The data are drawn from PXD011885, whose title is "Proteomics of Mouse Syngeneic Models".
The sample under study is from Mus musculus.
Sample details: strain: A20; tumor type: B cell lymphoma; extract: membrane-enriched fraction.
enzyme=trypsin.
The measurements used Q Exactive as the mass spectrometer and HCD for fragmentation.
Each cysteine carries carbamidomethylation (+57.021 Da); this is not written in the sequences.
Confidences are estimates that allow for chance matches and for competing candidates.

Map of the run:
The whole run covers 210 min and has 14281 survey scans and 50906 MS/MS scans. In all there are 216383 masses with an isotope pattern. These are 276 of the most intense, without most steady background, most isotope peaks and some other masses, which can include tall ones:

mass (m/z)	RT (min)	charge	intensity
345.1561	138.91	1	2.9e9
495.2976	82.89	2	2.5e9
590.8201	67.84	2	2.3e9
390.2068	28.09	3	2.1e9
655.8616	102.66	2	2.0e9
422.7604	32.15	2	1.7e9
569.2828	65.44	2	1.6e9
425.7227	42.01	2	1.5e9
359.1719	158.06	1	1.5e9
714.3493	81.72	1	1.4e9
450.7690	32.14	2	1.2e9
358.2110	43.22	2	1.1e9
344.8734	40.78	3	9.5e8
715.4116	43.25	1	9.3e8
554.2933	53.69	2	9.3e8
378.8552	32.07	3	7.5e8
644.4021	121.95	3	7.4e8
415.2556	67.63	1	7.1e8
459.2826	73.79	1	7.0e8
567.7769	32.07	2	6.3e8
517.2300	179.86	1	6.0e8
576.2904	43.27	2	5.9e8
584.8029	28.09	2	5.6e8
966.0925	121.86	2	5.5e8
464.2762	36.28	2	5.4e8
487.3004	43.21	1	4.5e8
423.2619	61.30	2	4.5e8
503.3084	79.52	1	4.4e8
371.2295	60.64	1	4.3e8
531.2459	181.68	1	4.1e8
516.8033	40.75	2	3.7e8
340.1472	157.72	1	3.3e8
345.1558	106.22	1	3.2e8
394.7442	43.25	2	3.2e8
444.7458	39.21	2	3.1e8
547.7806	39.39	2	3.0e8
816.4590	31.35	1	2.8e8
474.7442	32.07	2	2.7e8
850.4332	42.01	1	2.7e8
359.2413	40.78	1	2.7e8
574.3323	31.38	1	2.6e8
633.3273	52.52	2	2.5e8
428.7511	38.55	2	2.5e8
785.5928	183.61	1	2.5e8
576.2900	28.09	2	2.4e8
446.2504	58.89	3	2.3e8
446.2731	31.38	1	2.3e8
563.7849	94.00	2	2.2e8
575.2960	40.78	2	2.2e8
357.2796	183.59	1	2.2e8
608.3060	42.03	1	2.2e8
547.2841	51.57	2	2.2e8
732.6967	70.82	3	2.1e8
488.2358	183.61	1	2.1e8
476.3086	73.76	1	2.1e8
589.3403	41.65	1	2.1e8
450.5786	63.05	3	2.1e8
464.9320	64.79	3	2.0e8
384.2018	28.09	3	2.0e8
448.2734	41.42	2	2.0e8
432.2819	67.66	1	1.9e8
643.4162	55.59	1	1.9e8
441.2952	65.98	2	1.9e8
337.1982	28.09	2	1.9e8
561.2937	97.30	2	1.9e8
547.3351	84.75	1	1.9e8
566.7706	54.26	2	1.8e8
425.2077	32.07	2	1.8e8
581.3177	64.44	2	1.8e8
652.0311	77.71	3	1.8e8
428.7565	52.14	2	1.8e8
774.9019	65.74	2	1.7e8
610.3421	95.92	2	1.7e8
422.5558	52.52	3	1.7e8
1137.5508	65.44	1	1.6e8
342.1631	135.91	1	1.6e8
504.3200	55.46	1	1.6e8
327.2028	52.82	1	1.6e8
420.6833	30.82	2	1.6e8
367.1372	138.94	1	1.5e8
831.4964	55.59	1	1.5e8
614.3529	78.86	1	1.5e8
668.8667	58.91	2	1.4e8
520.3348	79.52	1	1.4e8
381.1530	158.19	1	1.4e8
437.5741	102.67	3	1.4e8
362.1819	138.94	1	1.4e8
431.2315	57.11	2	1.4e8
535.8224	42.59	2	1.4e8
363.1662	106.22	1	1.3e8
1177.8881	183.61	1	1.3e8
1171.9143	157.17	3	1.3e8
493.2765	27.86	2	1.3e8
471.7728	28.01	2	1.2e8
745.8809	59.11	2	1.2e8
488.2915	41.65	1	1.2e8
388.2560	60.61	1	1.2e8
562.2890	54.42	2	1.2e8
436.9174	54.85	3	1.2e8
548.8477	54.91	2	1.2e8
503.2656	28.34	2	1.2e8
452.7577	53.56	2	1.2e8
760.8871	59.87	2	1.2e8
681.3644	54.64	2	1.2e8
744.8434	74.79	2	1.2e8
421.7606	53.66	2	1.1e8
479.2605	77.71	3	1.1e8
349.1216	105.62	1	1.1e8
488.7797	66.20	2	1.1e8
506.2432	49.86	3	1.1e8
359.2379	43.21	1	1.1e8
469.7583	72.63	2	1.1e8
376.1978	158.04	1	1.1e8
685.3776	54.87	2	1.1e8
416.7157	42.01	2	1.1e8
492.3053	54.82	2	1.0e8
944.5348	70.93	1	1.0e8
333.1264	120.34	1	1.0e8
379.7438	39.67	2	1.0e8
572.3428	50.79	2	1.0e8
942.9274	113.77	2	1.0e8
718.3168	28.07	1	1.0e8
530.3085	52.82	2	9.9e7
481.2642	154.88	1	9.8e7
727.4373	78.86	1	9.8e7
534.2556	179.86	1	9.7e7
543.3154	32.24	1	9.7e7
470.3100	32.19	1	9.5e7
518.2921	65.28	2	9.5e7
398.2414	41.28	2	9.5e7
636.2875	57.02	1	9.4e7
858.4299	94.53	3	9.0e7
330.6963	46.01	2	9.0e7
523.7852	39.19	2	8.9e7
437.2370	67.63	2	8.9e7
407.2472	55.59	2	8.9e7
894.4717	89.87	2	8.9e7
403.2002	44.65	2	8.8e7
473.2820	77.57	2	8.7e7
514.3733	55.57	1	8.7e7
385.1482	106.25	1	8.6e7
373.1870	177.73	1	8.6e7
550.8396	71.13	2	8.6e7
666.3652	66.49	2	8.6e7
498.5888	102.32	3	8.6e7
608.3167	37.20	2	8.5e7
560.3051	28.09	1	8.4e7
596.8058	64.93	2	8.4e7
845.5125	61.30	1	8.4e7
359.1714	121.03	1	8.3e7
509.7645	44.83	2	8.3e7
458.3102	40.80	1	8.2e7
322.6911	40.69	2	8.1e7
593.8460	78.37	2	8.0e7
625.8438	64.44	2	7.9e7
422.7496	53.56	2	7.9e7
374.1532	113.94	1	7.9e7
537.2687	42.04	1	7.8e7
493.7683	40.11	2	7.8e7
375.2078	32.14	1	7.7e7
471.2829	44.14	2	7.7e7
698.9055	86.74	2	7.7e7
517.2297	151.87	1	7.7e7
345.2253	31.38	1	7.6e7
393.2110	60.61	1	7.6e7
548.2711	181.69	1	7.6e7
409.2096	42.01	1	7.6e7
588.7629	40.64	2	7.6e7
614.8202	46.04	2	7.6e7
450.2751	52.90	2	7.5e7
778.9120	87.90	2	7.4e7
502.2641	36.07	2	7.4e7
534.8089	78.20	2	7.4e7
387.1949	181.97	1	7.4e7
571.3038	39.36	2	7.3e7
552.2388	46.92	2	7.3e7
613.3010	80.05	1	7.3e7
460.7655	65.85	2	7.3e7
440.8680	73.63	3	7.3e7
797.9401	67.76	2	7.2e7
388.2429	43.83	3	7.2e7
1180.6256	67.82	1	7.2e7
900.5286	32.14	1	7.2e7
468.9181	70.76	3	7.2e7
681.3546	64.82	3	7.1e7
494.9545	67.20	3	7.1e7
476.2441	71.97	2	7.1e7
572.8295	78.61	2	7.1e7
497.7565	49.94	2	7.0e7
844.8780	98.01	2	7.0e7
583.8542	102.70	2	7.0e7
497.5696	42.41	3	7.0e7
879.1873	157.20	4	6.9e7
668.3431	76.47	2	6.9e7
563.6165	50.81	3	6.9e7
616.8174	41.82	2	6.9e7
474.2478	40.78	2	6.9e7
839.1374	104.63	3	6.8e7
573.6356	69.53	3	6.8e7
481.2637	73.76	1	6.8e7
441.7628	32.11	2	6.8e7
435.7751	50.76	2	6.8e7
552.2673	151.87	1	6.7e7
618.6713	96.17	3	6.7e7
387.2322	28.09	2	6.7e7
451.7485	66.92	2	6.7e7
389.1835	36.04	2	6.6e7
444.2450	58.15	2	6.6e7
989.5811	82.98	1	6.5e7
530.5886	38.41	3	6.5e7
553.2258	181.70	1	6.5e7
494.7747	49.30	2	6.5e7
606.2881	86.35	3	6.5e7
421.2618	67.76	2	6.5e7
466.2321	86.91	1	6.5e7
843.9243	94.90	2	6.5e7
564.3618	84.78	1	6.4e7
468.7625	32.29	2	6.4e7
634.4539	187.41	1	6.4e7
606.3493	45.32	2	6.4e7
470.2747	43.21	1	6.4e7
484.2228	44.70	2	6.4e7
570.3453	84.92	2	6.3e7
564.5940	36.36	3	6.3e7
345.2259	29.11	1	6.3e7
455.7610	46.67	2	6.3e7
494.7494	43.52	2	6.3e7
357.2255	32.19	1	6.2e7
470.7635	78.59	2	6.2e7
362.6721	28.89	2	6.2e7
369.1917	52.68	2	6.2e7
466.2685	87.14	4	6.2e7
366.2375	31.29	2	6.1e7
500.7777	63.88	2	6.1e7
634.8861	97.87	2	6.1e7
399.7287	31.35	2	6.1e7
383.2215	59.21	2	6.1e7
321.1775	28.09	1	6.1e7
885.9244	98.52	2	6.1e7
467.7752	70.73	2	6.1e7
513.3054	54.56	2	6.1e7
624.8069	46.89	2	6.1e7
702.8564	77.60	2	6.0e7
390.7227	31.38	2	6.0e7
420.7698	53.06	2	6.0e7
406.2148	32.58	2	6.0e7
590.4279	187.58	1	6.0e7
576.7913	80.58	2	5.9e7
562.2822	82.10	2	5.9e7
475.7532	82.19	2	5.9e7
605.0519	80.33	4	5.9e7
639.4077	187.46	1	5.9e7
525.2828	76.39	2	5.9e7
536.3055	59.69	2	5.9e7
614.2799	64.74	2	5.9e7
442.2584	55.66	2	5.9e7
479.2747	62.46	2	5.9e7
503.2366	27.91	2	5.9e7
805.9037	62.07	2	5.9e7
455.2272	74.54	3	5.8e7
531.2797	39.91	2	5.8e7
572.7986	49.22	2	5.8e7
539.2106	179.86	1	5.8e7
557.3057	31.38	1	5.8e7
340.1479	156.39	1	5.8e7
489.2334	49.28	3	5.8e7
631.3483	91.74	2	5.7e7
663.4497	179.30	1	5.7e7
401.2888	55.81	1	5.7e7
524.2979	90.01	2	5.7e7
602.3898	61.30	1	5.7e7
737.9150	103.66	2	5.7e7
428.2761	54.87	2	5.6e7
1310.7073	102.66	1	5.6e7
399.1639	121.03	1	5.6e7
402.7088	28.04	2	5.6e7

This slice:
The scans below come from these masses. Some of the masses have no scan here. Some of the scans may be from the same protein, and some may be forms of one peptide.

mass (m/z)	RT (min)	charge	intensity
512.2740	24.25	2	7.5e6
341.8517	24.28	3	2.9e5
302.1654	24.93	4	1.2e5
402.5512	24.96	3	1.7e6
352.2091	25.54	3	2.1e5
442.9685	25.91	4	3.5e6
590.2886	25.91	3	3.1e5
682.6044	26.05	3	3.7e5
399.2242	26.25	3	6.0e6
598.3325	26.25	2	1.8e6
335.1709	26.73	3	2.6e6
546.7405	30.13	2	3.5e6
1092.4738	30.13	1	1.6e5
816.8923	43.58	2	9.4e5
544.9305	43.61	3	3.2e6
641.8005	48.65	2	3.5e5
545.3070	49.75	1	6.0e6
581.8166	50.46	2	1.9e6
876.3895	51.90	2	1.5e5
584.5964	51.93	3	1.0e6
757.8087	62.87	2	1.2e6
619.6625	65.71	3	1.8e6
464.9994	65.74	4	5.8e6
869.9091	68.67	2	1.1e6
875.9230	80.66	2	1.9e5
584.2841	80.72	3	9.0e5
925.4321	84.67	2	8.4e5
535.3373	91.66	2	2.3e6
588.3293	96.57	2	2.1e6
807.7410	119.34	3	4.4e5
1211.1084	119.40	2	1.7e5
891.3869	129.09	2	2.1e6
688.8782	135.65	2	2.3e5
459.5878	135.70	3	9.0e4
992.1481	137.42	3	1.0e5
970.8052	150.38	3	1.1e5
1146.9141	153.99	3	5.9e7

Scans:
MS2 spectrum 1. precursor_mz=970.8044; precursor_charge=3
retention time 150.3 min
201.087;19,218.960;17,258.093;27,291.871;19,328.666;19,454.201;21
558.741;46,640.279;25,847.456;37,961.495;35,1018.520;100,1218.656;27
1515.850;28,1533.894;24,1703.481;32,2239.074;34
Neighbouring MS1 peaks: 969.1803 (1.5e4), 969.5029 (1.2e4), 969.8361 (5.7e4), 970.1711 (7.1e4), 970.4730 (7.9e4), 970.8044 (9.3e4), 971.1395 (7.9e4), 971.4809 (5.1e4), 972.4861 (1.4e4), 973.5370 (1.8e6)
Match: CWN(deam)VDELQAYAELVSLGNPDFIEVK - 25% or CWNVDELQAYAELVSLGNPDFIEVK selected as M+1 - 25% or CWNVDELQ(deam)AYAELVSLGNPDFIEVK - 10% or anything else - 40%
Either deamidation, or the instrument picked a heavier isotope.
Source protein: S-adenosyl-L-methionine-dependent tRNA 4-demethylwyosine synthase TYW1 (Tyw1, Q8BJM7), if the peptide is right
Fragment annotation for the leading candidate: 847.456 [y_7], 961.495 [y_8], 1018.520 [y_9], 1218.656 [y_11]

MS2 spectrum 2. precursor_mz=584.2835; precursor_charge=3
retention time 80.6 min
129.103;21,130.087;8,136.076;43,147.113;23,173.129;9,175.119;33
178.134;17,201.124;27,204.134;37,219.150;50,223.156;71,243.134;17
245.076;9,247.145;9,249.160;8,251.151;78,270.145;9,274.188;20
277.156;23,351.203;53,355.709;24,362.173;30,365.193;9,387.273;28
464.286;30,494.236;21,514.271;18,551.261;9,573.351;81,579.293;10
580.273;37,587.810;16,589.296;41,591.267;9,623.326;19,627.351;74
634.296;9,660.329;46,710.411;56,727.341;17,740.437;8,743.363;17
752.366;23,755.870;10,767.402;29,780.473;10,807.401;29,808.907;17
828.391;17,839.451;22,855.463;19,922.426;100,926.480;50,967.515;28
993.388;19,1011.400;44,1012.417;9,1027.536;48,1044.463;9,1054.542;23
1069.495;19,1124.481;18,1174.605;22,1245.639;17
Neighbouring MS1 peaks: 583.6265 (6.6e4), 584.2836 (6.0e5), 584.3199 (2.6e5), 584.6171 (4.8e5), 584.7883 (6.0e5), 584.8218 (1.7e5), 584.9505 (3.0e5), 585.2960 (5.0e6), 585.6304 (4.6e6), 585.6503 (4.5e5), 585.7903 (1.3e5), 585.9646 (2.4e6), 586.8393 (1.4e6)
Match: HLNEGTDEDIYLFGK - 99%
Source protein: Beta-galactoside alpha-2,6-sialyltransferase 1 (St6gal1, Q64685)
Fragment annotation: 147.113 [y_1], 204.134 [y_2], 351.203 [y_3], 464.286 [y_4], 627.351 [y_5], 740.437 [y_6], 855.463 [y_7], 251.151 [b_2], 365.193 [b_3], 494.236 [b_4], 551.261 [b_5], 1011.400 [b_9], 1124.481 [b_10], 129.103 [y_1-H2O], 130.087 [y_1-NH3], 634.296 [b_6-H2O], 993.388 [b_9-H2O], 223.156 [a_2], 136.076 [immonium Y]

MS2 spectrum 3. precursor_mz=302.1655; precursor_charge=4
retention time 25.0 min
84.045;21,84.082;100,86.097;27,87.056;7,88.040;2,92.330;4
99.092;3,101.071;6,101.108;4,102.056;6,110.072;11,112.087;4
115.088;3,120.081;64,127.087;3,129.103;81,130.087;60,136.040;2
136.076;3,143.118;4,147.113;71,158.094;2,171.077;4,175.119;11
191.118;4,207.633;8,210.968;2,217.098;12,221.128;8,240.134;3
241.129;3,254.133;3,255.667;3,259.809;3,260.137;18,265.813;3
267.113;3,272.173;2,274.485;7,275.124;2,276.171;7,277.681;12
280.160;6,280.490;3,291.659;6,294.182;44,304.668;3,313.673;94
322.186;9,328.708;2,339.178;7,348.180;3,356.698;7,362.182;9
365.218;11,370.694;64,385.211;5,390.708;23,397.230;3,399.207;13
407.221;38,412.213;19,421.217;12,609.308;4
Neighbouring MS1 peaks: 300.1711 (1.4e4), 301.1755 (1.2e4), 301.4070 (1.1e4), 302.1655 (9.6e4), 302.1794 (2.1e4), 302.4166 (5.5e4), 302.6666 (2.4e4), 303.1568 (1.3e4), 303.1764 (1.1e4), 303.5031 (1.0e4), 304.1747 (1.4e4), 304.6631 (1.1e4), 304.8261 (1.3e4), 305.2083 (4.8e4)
Match: TRRPDNTAFK - 99%
Source protein: Cell cycle control protein 50A (Tmem30a, Q8VEK0)
Fragment annotation: 147.113 [y_1], 294.182 [y_2], 365.218 [y_3], 207.633 [b_3^2+], 313.673 [b_5^2+], 370.694 [b_6^2+], 421.217 [b_7^2+], 129.103 [y_1-H2O], 130.087 [y_1-NH3], 276.171 [y_2-H2O], 241.129 [b_2-NH3], 397.230 [b_3-NH3], 609.308 [b_5-NH3], 304.668 [b_5-H2O^2+], 362.182 [b_6-NH3^2+], 412.213 [b_7-H2O^2+], 84.082 [immonium K-NH3], 87.056 [immonium N], 88.040 [immonium D], 101.108 [immonium K], 112.087 [immonium R-NH3], 120.081 [immonium F]

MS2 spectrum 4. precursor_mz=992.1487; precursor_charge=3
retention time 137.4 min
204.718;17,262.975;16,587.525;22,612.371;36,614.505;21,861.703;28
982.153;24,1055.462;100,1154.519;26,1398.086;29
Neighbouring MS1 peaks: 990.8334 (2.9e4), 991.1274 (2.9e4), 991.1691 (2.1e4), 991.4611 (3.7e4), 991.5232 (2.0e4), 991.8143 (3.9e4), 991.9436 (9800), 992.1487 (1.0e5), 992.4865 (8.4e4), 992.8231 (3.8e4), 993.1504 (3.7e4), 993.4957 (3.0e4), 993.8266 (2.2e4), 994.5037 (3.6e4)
Match: VVGVSAVVGTGFDELCTQVTSAAEEYER selected as M+1 - 60% or anything else - 40%
Source protein: GPN-loop GTPase 1 (Gpn1, Q8VCE2), if the peptide is right
Fragment annotation: 1055.462 [y_9], 1154.519 [y_10], 612.371 [b_7]

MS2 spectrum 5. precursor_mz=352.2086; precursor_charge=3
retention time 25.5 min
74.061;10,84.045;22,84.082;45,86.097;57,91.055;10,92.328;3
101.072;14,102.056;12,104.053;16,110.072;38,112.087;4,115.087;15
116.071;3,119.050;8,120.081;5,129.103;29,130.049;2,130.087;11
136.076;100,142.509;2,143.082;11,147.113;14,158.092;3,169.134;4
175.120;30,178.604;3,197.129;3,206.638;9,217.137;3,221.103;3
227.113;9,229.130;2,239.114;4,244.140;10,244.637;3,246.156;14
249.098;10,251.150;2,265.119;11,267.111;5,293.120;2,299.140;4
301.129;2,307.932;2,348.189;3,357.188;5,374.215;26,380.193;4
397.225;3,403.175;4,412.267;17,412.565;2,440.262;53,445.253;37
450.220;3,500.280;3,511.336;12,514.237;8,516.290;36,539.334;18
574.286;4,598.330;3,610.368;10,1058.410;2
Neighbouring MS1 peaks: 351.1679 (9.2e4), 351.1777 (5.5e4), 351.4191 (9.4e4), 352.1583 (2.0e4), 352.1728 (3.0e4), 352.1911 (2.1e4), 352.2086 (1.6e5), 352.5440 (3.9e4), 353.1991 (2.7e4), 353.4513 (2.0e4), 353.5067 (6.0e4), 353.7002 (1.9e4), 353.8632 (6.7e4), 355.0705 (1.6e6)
Match: SRPVVAAQAR - 90%
Source protein: Nucleolar pre-ribosomal-associated protein 1 (Urb1, Q571H0)
Fragment annotation: 175.120 [y_1], 246.156 [y_2], 374.215 [y_3], 445.253 [y_4], 516.290 [y_5], 244.140 [b_2], 440.262 [b_4], 539.334 [b_5], 610.368 [b_6], 158.092 [y_1-NH3], 229.130 [y_2-NH3], 357.188 [y_3-NH3], 598.330 [y_6-NH3], 227.113 [b_2-NH3], 412.267 [a_4], 511.336 [a_5], 84.045 [immonium Q-NH3], 101.072 [immonium Q], 112.087 [immonium R-NH3]

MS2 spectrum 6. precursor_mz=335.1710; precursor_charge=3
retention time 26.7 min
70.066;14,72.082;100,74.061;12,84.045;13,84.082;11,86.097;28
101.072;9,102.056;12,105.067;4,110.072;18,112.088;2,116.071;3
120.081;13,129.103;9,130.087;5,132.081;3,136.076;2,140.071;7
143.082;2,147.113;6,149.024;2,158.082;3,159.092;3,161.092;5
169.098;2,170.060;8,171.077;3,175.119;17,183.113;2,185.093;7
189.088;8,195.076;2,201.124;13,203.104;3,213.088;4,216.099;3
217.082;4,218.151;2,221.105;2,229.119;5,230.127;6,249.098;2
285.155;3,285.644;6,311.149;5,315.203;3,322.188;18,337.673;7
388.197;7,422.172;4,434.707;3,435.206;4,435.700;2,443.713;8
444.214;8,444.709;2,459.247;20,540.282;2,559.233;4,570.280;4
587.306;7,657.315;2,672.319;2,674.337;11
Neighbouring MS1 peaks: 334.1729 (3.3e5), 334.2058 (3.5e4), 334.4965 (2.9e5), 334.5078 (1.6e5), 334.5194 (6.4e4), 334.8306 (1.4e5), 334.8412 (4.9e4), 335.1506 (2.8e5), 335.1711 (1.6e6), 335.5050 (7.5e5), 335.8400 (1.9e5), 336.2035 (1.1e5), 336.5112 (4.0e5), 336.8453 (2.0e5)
Match: VETSQHFR - 99%
Source protein: Lamina-associated polypeptide 2, isoforms beta/delta/epsilon/gamma (Tmpo, Q61029)
Fragment annotation: 175.119 [y_1], 322.188 [y_2], 459.247 [y_3], 230.127 [y_3^2+], 587.306 [y_4], 674.337 [y_5], 337.673 [y_5^2+], 388.197 [y_6^2+], 229.119 [b_2], 570.280 [y_4-NH3], 285.644 [y_4-NH3^2+], 657.315 [y_5-NH3], 443.713 [y_7-H2O^2+], 201.124 [a_2], 161.092 [internal TS-CO], 171.077 [internal TS-H2O], 189.088 [internal TS], 216.099 [internal SQ], 72.082 [immonium V], 74.061 [immonium T], 84.045 [immonium E-H2O], 101.072 [immonium Q], 102.056 [immonium E], 110.072 [immonium H], 112.088 [immonium R-NH3], 120.081 [immonium F], 444.214 [y_7-H2O^2+ 13C]

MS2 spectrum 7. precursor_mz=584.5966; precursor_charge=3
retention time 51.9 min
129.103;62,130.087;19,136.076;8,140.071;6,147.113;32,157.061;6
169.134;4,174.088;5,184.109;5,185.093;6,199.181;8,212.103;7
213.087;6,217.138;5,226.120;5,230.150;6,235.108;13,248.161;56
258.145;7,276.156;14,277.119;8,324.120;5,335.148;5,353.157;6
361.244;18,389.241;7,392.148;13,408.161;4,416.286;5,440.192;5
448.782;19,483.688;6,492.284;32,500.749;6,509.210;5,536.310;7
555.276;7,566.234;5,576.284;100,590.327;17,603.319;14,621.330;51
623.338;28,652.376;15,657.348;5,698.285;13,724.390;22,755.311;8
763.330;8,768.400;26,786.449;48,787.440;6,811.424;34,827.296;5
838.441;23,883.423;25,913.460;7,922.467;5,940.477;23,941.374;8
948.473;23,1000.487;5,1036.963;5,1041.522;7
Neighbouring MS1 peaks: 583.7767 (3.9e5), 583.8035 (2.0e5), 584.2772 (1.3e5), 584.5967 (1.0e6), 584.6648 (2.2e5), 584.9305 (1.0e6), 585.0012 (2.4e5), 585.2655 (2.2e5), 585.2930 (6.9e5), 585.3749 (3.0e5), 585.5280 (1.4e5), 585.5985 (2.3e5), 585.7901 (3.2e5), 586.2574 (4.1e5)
Match: SQHSSGNGNDFEMITK - 99%
Source protein: Translocation protein SEC62 (Sec62, Q8BU14)
Fragment annotation: 147.113 [y_1], 248.161 [y_2], 361.244 [y_3], 492.284 [y_4], 621.330 [y_5], 768.400 [y_6], 883.423 [y_7], 353.157 [b_3], 440.192 [b_4], 698.285 [b_7], 755.311 [b_8], 566.234 [b_11^2+], 129.103 [y_1-H2O], 130.087 [y_1-NH3], 230.150 [y_2-H2O], 603.319 [y_5-H2O], 335.148 [b_3-H2O], 509.210 [b_5-H2O], 483.688 [b_10-H2O^2+], 392.148 [internal DFE], 408.161 [internal FEM]

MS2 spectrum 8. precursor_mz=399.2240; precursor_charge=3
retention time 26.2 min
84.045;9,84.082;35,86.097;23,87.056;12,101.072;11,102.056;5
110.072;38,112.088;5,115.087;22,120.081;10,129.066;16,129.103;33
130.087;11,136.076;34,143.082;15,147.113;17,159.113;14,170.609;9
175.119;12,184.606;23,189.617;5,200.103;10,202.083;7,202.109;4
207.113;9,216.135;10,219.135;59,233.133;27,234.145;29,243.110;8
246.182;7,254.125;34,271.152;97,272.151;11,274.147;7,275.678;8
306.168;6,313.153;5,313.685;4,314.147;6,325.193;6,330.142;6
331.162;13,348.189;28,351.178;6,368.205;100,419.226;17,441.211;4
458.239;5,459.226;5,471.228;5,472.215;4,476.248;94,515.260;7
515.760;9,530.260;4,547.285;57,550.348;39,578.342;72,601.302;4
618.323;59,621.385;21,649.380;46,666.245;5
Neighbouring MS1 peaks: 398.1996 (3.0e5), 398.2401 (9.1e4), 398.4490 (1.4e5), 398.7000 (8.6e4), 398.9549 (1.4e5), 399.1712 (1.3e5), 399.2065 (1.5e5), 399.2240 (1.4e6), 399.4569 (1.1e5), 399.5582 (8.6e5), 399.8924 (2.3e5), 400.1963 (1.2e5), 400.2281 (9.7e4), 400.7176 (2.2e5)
Match: NRPPLAAGANSK - 99%
Source protein: Lamina-associated polypeptide 2, isoforms beta/delta/epsilon/gamma (Tmpo, Q61029)
Fragment annotation: 147.113 [y_1], 234.145 [y_2], 348.189 [y_3], 419.226 [y_4], 476.248 [y_5], 547.285 [y_6], 274.147 [y_6^2+], 618.323 [y_7], 271.152 [b_2], 368.205 [b_3], 184.606 [b_3^2+], 233.133 [b_4^2+], 578.342 [b_5], 649.380 [b_6], 325.193 [b_6^2+], 129.103 [y_1-H2O], 130.087 [y_1-NH3], 216.135 [y_2-H2O], 331.162 [y_3-NH3], 458.239 [y_5-H2O], 459.226 [y_5-NH3], 530.260 [y_6-NH3], 254.125 [b_2-NH3], 351.178 [b_3-NH3], 87.056 [a_1], 550.348 [a_5], 621.385 [a_6], 101.072 [internal AG-CO], 115.087 [internal AA-CO], 129.066 [internal AG], 143.082 [internal AA], 200.103 [internal AAG], 202.083 [internal NS], 243.110 [internal GAN], 314.147 [internal AGAN], 330.142 [internal GANS], 84.082 [immonium K-NH3], 86.097 [immonium L/I], 112.088 [immonium R-NH3]

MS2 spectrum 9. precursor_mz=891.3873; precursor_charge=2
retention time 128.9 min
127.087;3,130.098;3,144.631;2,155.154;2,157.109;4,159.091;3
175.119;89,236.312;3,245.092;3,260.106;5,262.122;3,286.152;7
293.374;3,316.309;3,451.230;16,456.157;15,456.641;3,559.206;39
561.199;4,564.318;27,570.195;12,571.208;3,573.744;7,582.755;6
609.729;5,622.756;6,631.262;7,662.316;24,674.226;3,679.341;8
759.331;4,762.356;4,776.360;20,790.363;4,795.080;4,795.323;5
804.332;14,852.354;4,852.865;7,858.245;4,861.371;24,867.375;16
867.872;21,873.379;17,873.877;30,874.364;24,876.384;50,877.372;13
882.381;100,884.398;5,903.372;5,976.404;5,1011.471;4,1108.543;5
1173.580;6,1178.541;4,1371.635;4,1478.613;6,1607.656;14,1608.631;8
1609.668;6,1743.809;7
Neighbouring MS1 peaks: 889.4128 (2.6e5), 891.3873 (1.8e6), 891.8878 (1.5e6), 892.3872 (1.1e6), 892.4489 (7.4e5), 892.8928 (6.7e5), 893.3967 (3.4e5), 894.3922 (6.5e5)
Match: not identified

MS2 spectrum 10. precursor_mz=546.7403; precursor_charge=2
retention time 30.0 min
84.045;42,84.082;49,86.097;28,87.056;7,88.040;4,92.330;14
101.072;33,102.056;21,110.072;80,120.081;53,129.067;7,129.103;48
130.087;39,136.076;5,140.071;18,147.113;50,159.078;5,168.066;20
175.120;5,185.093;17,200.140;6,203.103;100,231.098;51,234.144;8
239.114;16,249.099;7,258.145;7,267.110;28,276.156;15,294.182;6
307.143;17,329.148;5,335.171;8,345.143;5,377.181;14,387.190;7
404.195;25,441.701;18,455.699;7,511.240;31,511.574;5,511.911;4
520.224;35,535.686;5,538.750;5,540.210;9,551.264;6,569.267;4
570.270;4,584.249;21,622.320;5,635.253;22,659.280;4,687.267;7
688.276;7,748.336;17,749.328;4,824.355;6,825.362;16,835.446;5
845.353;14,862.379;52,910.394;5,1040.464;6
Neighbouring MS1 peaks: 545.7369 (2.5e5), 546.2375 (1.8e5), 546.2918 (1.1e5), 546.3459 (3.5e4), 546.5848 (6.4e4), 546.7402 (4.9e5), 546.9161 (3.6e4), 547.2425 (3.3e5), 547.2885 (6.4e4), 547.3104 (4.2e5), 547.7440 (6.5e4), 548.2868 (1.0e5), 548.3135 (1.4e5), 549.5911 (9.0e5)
Match: TENLDDEEK - 99%
Source protein: Plastin-2 (Lcp1, Q61233)
Fragment annotation: 147.113 [y_1], 276.156 [y_2], 520.224 [y_4], 635.253 [y_5], 748.336 [y_6], 862.379 [y_7], 231.098 [b_2], 345.143 [b_3], 688.276 [b_6], 129.103 [y_1-H2O], 130.087 [y_1-NH3], 258.145 [y_2-H2O], 387.190 [y_3-H2O], 845.353 [y_7-NH3], 203.103 [a_2], 84.045 [immonium E-H2O], 84.082 [immonium K-NH3], 86.097 [immonium L/I], 87.056 [immonium N], 88.040 [immonium D], 102.056 [immonium E]

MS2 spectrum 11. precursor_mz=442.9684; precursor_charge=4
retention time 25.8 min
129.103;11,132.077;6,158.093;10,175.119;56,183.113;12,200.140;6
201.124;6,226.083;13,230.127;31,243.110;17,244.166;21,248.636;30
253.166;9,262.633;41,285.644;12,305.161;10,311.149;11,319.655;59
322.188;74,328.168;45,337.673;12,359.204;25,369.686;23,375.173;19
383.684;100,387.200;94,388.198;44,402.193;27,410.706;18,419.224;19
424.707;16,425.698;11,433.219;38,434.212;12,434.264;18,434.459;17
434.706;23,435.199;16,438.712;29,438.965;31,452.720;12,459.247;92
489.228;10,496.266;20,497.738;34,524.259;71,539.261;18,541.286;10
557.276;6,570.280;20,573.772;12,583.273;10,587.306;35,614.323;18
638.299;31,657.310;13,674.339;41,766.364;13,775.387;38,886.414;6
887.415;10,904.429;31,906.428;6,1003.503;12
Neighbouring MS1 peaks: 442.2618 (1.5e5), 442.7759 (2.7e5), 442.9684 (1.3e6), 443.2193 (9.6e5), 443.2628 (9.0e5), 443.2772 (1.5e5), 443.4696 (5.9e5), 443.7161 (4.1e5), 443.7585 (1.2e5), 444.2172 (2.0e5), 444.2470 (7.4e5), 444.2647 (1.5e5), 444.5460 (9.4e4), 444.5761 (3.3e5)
Compared with scan 6, this peptide measures about 765.35 Da heavier. Recurring here: scan 6's y_1, y_2, y_3, y_3^2+, y_4, y_5, y_5^2+ and y_6^2+.
Match: RTEHNQVETSQHFR - 99%
Source protein: a variant or close relative of Lamina-associated polypeptide 2, isoforms beta/delta/epsilon/gamma (Tmpo, Q61029)
Fragment annotation: 175.119 [y_1], 322.188 [y_2], 459.247 [y_3], 230.127 [y_3^2+], 587.306 [y_4], 674.339 [y_5], 337.673 [y_5^2+], 775.387 [y_6], 388.198 [y_6^2+], 904.429 [y_7], 452.720 [y_7^2+], 1003.503 [y_8], 387.200 [b_3], 524.259 [b_4], 262.633 [b_4^2+], 638.299 [b_5], 319.655 [b_5^2+], 766.364 [b_6], 383.684 [b_6^2+], 433.219 [b_7^2+], 497.738 [b_8^2+], 158.093 [y_1-NH3], 305.161 [y_2-NH3], 570.280 [y_4-NH3], 285.644 [y_4-NH3^2+], 657.310 [y_5-NH3], 886.414 [y_7-H2O], 557.276 [y_9-H2O^2+], 375.173 [b_6-NH3^2+], 424.707 [b_7-NH3^2+], 489.228 [b_8-NH3^2+], 539.261 [b_9-H2O^2+], 359.204 [a_3], 496.266 [a_4], 438.712 [prec-NH3^4+], 243.110 [internal NQ], 438.965 [prec-NH3^4+ 13C]

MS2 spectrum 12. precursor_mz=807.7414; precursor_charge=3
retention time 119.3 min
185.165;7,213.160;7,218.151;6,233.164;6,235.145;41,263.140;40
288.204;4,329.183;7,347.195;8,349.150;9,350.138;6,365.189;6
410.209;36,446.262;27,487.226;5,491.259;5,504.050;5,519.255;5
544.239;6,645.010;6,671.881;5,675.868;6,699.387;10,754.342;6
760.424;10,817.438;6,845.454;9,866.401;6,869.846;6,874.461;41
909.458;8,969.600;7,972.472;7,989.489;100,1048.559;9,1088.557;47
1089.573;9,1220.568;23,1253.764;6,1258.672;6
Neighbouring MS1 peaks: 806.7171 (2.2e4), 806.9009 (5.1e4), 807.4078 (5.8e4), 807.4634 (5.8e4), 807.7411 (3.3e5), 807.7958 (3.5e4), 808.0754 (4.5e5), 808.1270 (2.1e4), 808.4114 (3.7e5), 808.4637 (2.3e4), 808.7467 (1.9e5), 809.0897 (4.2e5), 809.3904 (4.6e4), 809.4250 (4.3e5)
Match: VYFIYEGYQGLVDGGSNIVEAK - 99%
Source protein: ATP-dependent 6-phosphofructokinase, platelet type (Pfkp, Q9WUA3)
Fragment annotation: 218.151 [y_2], 347.195 [y_3], 446.262 [y_4], 760.424 [y_7], 817.438 [y_8], 874.461 [y_9], 989.489 [y_10], 1088.557 [y_11], 1258.672 [y_13], 263.140 [b_2], 410.209 [b_3], 1220.568 [b_10], 329.183 [y_3-H2O], 972.472 [y_10-NH3], 235.145 [a_2], 185.165 [internal LV-CO], 213.160 [internal LV], 349.150 [internal GYQ], 350.138 [internal YEG]

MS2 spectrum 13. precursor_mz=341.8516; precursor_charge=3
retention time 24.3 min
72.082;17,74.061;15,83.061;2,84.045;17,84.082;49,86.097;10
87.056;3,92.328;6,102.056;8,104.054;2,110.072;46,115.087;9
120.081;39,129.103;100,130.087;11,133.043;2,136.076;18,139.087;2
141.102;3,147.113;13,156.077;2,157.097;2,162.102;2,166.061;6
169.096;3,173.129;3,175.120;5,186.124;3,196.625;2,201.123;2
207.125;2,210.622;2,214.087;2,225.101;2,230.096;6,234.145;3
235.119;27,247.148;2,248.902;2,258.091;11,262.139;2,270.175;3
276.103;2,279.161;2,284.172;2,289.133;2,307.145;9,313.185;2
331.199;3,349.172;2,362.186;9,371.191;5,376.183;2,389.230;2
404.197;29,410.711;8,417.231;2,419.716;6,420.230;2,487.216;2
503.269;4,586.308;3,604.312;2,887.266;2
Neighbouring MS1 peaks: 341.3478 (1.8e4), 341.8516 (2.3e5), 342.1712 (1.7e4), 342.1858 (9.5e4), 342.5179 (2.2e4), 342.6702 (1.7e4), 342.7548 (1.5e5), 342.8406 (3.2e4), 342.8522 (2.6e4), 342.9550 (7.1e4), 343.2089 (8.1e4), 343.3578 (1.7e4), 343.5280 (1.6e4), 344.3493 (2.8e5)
Match: GKPHTVPCK - 99%
Source protein: Small ribosomal subunit protein uS5 (Rps2, P25444)
Fragment annotation: 147.113 [y_1], 74.061 [y_1^2+], 307.145 [y_2], 404.197 [y_3], 503.269 [y_4], 604.312 [y_5], 371.191 [y_6^2+], 419.716 [y_7^2+], 186.124 [b_2], 210.622 [b_4^2+], 129.103 [y_1-H2O], 130.087 [y_1-NH3], 289.133 [y_2-H2O], 586.308 [y_5-H2O], 362.186 [y_6-H2O^2+], 410.711 [y_7-H2O^2+], 169.096 [b_2-NH3], 72.082 [immonium V], 84.082 [immonium K-NH3], 110.072 [immonium H], 133.043 [immonium C(cam)]

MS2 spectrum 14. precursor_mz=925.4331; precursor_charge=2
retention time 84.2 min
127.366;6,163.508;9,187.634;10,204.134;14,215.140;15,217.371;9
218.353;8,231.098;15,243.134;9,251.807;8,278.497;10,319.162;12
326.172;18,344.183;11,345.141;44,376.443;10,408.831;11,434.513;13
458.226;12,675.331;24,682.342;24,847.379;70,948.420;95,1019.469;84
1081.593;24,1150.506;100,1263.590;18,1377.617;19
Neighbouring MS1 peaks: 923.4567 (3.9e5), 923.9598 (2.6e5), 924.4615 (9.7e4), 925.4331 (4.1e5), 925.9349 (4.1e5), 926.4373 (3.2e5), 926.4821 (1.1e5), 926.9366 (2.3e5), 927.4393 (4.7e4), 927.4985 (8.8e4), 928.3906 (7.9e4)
Match: EITENLMATGDLDQDGK - 99%
Source protein: Plastin-2 (Lcp1, Q61233)
Fragment annotation: 204.134 [y_2], 319.162 [y_3], 675.331 [y_6], 847.379 [y_8], 948.420 [y_9], 1019.469 [y_10], 1150.506 [y_11], 1263.590 [y_12], 243.134 [b_2], 344.183 [b_3], 326.172 [b_3-H2O], 682.342 [b_6-H2O], 215.140 [a_2], 231.098 [internal TE], 345.141 [internal TEN], 458.226 [internal ITEN]

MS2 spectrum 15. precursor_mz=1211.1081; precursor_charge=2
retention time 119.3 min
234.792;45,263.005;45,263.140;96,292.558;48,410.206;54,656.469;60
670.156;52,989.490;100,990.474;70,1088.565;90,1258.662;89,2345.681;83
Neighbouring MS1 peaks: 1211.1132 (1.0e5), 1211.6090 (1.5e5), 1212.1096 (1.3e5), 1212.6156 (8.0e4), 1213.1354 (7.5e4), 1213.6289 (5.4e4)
The same neutral mass as scan 12, at another charge and at about the same time. Shared peaks include scan 12's b_2, b_3, y_10, y_11 and y_13.
Match: VYFIYEGYQGLVDGGSNIVEAK - 60% or anything else - 40%
Source protein: ATP-dependent 6-phosphofructokinase, platelet type (Pfkp, Q9WUA3), if the peptide is right
Fragment annotation: 989.490 [y_10], 1088.565 [y_11], 1258.662 [y_13], 263.140 [b_2], 410.206 [b_3]

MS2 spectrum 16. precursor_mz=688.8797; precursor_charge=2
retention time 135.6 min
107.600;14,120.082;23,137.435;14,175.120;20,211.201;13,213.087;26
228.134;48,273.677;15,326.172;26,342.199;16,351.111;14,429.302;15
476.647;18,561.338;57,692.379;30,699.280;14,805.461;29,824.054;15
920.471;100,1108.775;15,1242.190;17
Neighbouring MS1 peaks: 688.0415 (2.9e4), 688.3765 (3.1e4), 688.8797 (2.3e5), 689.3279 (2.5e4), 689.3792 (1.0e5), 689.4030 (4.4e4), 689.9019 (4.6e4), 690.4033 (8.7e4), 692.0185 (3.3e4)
Match: ETLLDLMSTVVR - 90%
Source protein: Nucleolar pre-ribosomal-associated protein 1 (Urb1, Q571H0)
Fragment annotation: 175.120 [y_1], 561.338 [y_5], 692.379 [y_6], 805.461 [y_7], 213.087 [b_2-H2O], 326.172 [b_3-H2O]

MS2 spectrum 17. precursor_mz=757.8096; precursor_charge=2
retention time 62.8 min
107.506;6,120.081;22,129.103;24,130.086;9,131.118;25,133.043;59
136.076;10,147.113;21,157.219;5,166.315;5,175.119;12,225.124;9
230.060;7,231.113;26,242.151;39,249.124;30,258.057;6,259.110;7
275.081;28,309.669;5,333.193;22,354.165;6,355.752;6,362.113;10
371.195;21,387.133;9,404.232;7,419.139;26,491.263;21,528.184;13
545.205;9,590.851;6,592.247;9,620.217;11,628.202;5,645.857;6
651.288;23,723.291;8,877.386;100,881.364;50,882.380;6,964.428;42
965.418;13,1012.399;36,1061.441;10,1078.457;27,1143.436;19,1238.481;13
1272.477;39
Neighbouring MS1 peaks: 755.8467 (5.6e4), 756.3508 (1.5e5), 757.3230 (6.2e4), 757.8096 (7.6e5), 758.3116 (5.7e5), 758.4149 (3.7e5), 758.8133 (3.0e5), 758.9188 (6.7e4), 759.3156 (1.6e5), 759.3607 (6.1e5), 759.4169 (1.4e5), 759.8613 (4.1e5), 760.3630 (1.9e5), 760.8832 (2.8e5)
Match: EFCNSPECSAWK - 99%
Source protein: Nuclear envelope integral membrane protein 1 (Nemp1, Q6ZQE4)
Fragment annotation: 147.113 [y_1], 333.193 [y_2], 404.232 [y_3], 491.263 [y_4], 651.288 [y_5], 877.386 [y_7], 964.428 [y_8], 1078.457 [y_9], 1238.481 [y_10], 129.103 [y_1-H2O], 130.086 [y_1-NH3], 1061.441 [y_9-NH3], 259.110 [b_2-H2O], 419.139 [b_3-H2O], 620.217 [b_5-H2O], 249.124 [a_2], 275.081 [internal CN], 362.113 [internal CNS], 387.133 [internal PEC], 545.205 [internal PECSA], 120.081 [immonium F], 133.043 [immonium C(cam)]

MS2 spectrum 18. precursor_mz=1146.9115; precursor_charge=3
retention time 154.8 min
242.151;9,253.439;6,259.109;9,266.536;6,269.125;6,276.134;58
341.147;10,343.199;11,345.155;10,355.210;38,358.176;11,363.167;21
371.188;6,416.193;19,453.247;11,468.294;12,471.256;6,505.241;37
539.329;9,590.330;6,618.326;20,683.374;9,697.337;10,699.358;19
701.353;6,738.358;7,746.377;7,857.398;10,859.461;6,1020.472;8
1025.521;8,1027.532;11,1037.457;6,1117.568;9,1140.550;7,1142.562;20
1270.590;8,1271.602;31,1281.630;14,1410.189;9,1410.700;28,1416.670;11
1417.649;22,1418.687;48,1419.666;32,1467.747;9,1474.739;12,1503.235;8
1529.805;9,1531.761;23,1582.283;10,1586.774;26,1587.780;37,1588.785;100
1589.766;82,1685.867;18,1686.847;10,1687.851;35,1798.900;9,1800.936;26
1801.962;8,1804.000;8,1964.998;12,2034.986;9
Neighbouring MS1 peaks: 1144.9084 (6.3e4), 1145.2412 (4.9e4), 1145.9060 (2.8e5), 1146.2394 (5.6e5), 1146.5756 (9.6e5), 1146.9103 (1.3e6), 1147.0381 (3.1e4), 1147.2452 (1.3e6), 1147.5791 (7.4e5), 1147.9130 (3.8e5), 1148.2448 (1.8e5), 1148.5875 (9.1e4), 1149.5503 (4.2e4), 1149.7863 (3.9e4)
Match: FQSAAIGALQEASEAYLVGLFEDTNLCAIHAK selected as M+1 - 85% or anything else - 15%
Source protein: Histone H3.3 (H3-3a, P84244) (or a close relative)
Fragment annotation: 355.210 [y_3], 468.294 [y_4], 539.329 [y_5], 699.358 [y_6], 1027.532 [y_9], 1142.562 [y_10], 1271.602 [y_11], 1418.687 [y_12], 1531.761 [y_13], 1588.785 [y_14], 1687.851 [y_15], 1800.936 [y_16], 1410.700 [y_26^2+], 276.134 [b_2], 363.167 [b_3], 505.241 [b_5], 618.326 [b_6], 746.377 [b_8], 859.461 [b_9], 1474.739 [b_15], 1281.630 [y_23-NH3^2+], 259.109 [b_2-NH3], 345.155 [b_3-H2O], 416.193 [b_4-H2O], 590.330 [a_6], 242.151 [internal LQ], 343.199 [internal SAAI], 358.176 [internal QSAA]

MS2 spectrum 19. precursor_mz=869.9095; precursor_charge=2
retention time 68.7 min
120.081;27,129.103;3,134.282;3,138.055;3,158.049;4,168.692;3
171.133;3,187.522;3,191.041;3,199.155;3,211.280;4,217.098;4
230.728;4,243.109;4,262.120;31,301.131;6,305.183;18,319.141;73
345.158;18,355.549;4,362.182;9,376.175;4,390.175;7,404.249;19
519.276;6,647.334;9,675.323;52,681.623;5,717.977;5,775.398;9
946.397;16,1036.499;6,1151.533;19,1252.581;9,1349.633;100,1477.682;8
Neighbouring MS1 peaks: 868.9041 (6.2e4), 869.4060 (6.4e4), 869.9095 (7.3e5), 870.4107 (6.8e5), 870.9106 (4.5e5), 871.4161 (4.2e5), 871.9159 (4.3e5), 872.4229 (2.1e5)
Match: FNGAPTDNFQQDVGTK - 99%
Source protein: Beta-galactoside alpha-2,6-sialyltransferase 1 (St6gal1, Q64685)
Fragment annotation: 305.183 [y_3], 404.249 [y_4], 519.276 [y_5], 647.334 [y_6], 775.398 [y_7], 1036.499 [y_9], 1151.533 [y_10], 1252.581 [y_11], 1349.633 [y_12], 675.323 [y_12^2+], 1477.682 [y_14], 262.120 [b_2], 319.141 [b_3], 390.175 [b_4], 129.103 [y_1-H2O], 301.131 [b_3-H2O], 946.397 [b_9-H2O], 362.182 [a_4], 243.109 [internal NGA], 120.081 [immonium F]

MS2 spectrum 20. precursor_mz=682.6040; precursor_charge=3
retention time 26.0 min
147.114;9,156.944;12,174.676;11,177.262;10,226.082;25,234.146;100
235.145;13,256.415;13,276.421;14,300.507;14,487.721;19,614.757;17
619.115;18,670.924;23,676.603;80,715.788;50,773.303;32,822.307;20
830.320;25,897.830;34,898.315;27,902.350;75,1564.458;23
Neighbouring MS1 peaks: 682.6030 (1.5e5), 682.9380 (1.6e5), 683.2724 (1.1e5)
Match: QNGSNDSDRYSDNDEDSK - 90%
Source protein: Lamina-associated polypeptide 2, isoforms beta/delta/epsilon/gamma (Tmpo, Q61029)
Fragment annotation: 147.114 [y_1], 234.146 [y_2], 822.307 [y_7], 614.757 [y_10^2+], 715.788 [y_12^2+], 773.303 [y_13^2+], 830.320 [y_14^2+], 902.350 [y_16^2+], 226.082 [b_2-NH3], 897.830 [b_16-H2O^2+], 898.315 [b_16-NH3^2+], 676.603 [prec-H2O^3+]

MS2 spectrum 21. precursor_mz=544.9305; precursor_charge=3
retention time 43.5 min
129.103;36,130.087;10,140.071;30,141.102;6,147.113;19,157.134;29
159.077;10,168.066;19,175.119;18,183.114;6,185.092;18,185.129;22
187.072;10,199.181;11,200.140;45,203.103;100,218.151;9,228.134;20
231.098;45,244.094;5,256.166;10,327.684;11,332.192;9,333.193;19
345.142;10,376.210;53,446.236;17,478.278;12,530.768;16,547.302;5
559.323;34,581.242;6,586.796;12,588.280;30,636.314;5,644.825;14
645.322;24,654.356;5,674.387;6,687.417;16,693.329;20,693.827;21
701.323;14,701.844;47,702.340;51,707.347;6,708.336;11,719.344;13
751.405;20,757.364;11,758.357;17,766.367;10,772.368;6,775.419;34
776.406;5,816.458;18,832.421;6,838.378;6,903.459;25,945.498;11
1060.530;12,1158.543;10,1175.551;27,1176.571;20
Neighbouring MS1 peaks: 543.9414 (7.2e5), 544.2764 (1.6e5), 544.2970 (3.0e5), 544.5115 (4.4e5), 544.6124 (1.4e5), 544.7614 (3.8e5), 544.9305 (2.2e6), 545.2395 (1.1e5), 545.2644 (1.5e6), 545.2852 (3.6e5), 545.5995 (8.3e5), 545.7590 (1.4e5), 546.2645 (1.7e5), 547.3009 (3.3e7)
Relative to scan 10, this peptide measures about 540.30 Da heavier. Shared peaks include that scan's b_2, b_3 and y_1. Moved by the same mass: scan 10's y_2 to 816.458 (y_7 here), y_4 to 1060.530 (y_9 here), y_5 to 1175.551 (y_10 here).
Match: TENLDDEEKLNNAK - 99%
Source protein: Plastin-2 (Lcp1, Q61233)
Fragment annotation: 147.113 [y_1], 218.151 [y_2], 332.192 [y_3], 446.236 [y_4], 559.323 [y_5], 687.417 [y_6], 816.458 [y_7], 945.498 [y_8], 1060.530 [y_9], 530.768 [y_9^2+], 1175.551 [y_10], 588.280 [y_10^2+], 644.825 [y_11^2+], 701.844 [y_12^2+], 766.367 [y_13^2+], 231.098 [b_2], 345.142 [b_3], 129.103 [y_1-H2O], 130.087 [y_1-NH3], 200.140 [y_2-H2O], 1158.543 [y_10-NH3], 636.314 [y_11-NH3^2+], 693.329 [y_12-NH3^2+], 757.364 [y_13-H2O^2+], 203.103 [a_2], 228.134 [internal NL], 244.094 [internal EN], 693.827 [y_12-NH3^2+ 13C], 702.340 [y_12^2+ 13C]

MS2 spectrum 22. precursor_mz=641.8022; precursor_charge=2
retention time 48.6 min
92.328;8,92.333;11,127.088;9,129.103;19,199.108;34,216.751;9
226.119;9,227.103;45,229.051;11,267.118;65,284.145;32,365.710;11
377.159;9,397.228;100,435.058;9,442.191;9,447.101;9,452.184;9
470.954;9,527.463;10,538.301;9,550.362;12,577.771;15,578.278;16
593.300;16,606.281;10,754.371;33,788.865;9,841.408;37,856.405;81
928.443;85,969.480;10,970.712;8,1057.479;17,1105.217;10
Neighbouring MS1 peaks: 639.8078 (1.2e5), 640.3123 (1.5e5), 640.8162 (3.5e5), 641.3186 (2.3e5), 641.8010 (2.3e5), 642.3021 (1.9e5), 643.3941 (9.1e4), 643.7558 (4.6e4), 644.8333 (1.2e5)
Match: AGPESSSEYSIR - 99%
Source protein: Transmembrane channel-like protein 8 (Tmc8, Q7TN58)
Fragment annotation: 538.301 [y_4], 754.371 [y_6], 841.408 [y_7], 928.443 [y_8], 1057.479 [y_9], 577.771 [y_10^2+], 606.281 [y_11^2+], 226.119 [b_3], 442.191 [b_5], 578.278 [y_10^2+ 13C]

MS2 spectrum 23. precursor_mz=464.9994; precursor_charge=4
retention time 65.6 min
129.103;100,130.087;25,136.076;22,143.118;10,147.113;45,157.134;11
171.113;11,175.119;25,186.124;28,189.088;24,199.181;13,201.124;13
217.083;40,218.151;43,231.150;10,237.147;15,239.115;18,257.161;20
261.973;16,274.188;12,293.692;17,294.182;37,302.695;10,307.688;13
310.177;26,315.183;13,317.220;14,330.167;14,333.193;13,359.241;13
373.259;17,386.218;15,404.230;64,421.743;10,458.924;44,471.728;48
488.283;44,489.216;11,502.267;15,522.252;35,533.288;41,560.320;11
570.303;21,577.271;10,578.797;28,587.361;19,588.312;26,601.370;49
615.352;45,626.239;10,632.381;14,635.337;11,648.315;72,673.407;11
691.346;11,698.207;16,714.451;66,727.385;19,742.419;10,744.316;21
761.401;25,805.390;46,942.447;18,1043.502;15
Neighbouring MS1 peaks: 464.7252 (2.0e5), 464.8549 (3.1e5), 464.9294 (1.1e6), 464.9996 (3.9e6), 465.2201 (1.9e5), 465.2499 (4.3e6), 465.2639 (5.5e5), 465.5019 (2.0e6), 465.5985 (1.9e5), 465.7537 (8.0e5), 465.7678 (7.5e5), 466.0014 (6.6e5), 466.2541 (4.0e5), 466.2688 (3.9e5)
Match: AGKFPSLLTHNENMVAK - 99%
Source protein: Large ribosomal subunit protein uL1 (Rpl10a, P53026)
Fragment annotation: 147.113 [y_1], 218.151 [y_2], 317.220 [y_3], 691.346 [y_6], 805.390 [y_7], 942.447 [y_8], 471.728 [y_8^2+], 1043.502 [y_9], 522.252 [y_9^2+], 578.797 [y_10^2+], 635.337 [y_11^2+], 727.385 [y_13^2+], 257.161 [b_3], 404.230 [b_4], 588.312 [b_6], 129.103 [y_1-H2O], 130.087 [y_1-NH3], 201.124 [y_2-NH3], 386.218 [b_4-H2O], 570.303 [b_6-H2O], 560.320 [a_6], 333.193 [internal GKF]

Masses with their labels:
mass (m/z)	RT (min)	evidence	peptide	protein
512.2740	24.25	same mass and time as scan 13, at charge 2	GKPHTVPCK	Rps2
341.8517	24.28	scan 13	GKPHTVPCK	Rps2
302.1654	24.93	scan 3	TRRPDNTAFK	Tmem30a
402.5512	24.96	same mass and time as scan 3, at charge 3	TRRPDNTAFK	Tmem30a
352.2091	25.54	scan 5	SRPVVAAQAR	Urb1
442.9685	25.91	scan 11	RTEHNQVETSQHFR	a variant or close relative of Tmpo
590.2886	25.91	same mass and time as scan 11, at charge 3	RTEHNQVETSQHFR	a variant or close relative of Tmpo
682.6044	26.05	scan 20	QNGSNDSDRYSDNDEDSK	Tmpo
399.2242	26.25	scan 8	NRPPLAAGANSK	Tmpo
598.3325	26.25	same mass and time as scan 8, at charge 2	NRPPLAAGANSK	Tmpo
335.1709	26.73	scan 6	VETSQHFR	Tmpo
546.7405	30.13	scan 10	TENLDDEEK	Lcp1
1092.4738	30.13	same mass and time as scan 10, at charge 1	TENLDDEEK	Lcp1
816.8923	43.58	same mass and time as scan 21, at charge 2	TENLDDEEKLNNAK	Lcp1
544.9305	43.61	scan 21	TENLDDEEKLNNAK	Lcp1
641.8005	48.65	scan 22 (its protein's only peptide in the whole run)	AGPESSSEYSIR	Tmc8 (rests on one peptide)
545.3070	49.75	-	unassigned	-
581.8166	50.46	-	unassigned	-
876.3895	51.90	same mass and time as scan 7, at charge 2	SQHSSGNGNDFEMITK	Sec62
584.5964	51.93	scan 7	SQHSSGNGNDFEMITK	Sec62
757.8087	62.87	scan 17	EFCNSPECSAWK	Nemp1
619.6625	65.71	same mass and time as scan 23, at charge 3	AGKFPSLLTHNENMVAK	Rpl10a
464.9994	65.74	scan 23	AGKFPSLLTHNENMVAK	Rpl10a
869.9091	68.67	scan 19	FNGAPTDNFQQDVGTK	St6gal1
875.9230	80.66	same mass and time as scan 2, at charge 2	HLNEGTDEDIYLFGK	St6gal1
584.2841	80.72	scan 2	HLNEGTDEDIYLFGK	St6gal1
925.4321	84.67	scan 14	EITENLMATGDLDQDGK	Lcp1
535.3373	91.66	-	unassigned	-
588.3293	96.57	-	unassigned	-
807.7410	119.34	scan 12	VYFIYEGYQGLVDGGSNIVEAK	Pfkp
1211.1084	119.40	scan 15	VYFIYEGYQGLVDGGSNIVEAK (uncertain)	Pfkp, if the peptide is right
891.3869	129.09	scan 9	unassigned	-
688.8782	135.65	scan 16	ETLLDLMSTVVR	Urb1
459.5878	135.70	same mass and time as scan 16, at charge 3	ETLLDLMSTVVR	Urb1
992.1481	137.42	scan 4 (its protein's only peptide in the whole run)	VVGVSAVVGTGFDELCTQVTSAAEEYER selected as M+1 (uncertain)	Gpn1, if the peptide is right (rests on one peptide)
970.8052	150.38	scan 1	CWN(deam)VDELQAYAELVSLGNPDFIEVK (only a guess)	Tyw1, if the peptide is right
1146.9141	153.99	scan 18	FQSAAIGALQEASEAYLVGLFEDTNLCAIHAK selected as M+1	H3-3a (or a close relative)

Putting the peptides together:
- Scans 2 and 19: 2 peptides of Beta-galactoside alpha-2,6-sialyltransferase 1 (St6gal1, Q64685). These scans cover residues 208-223 and 378-392 of its 403 residues.
- Scans 5 and 16: 2 peptides of Nucleolar pre-ribosomal-associated protein 1 (Urb1, Q571H0). These scans cover residues 1501-1512 and 2017-2026 of its 2274 residues.
- Scans 6, 8, 11 and 20: 4 peptides of Lamina-associated polypeptide 2, isoforms beta/delta/epsilon/gamma (Tmpo, Q61029) or of its close relatives.
- Scans 10, 14 and 21: 3 peptides of Plastin-2 (Lcp1, Q61233). These scans cover residues 52-68 and 571-584 of its 627 residues.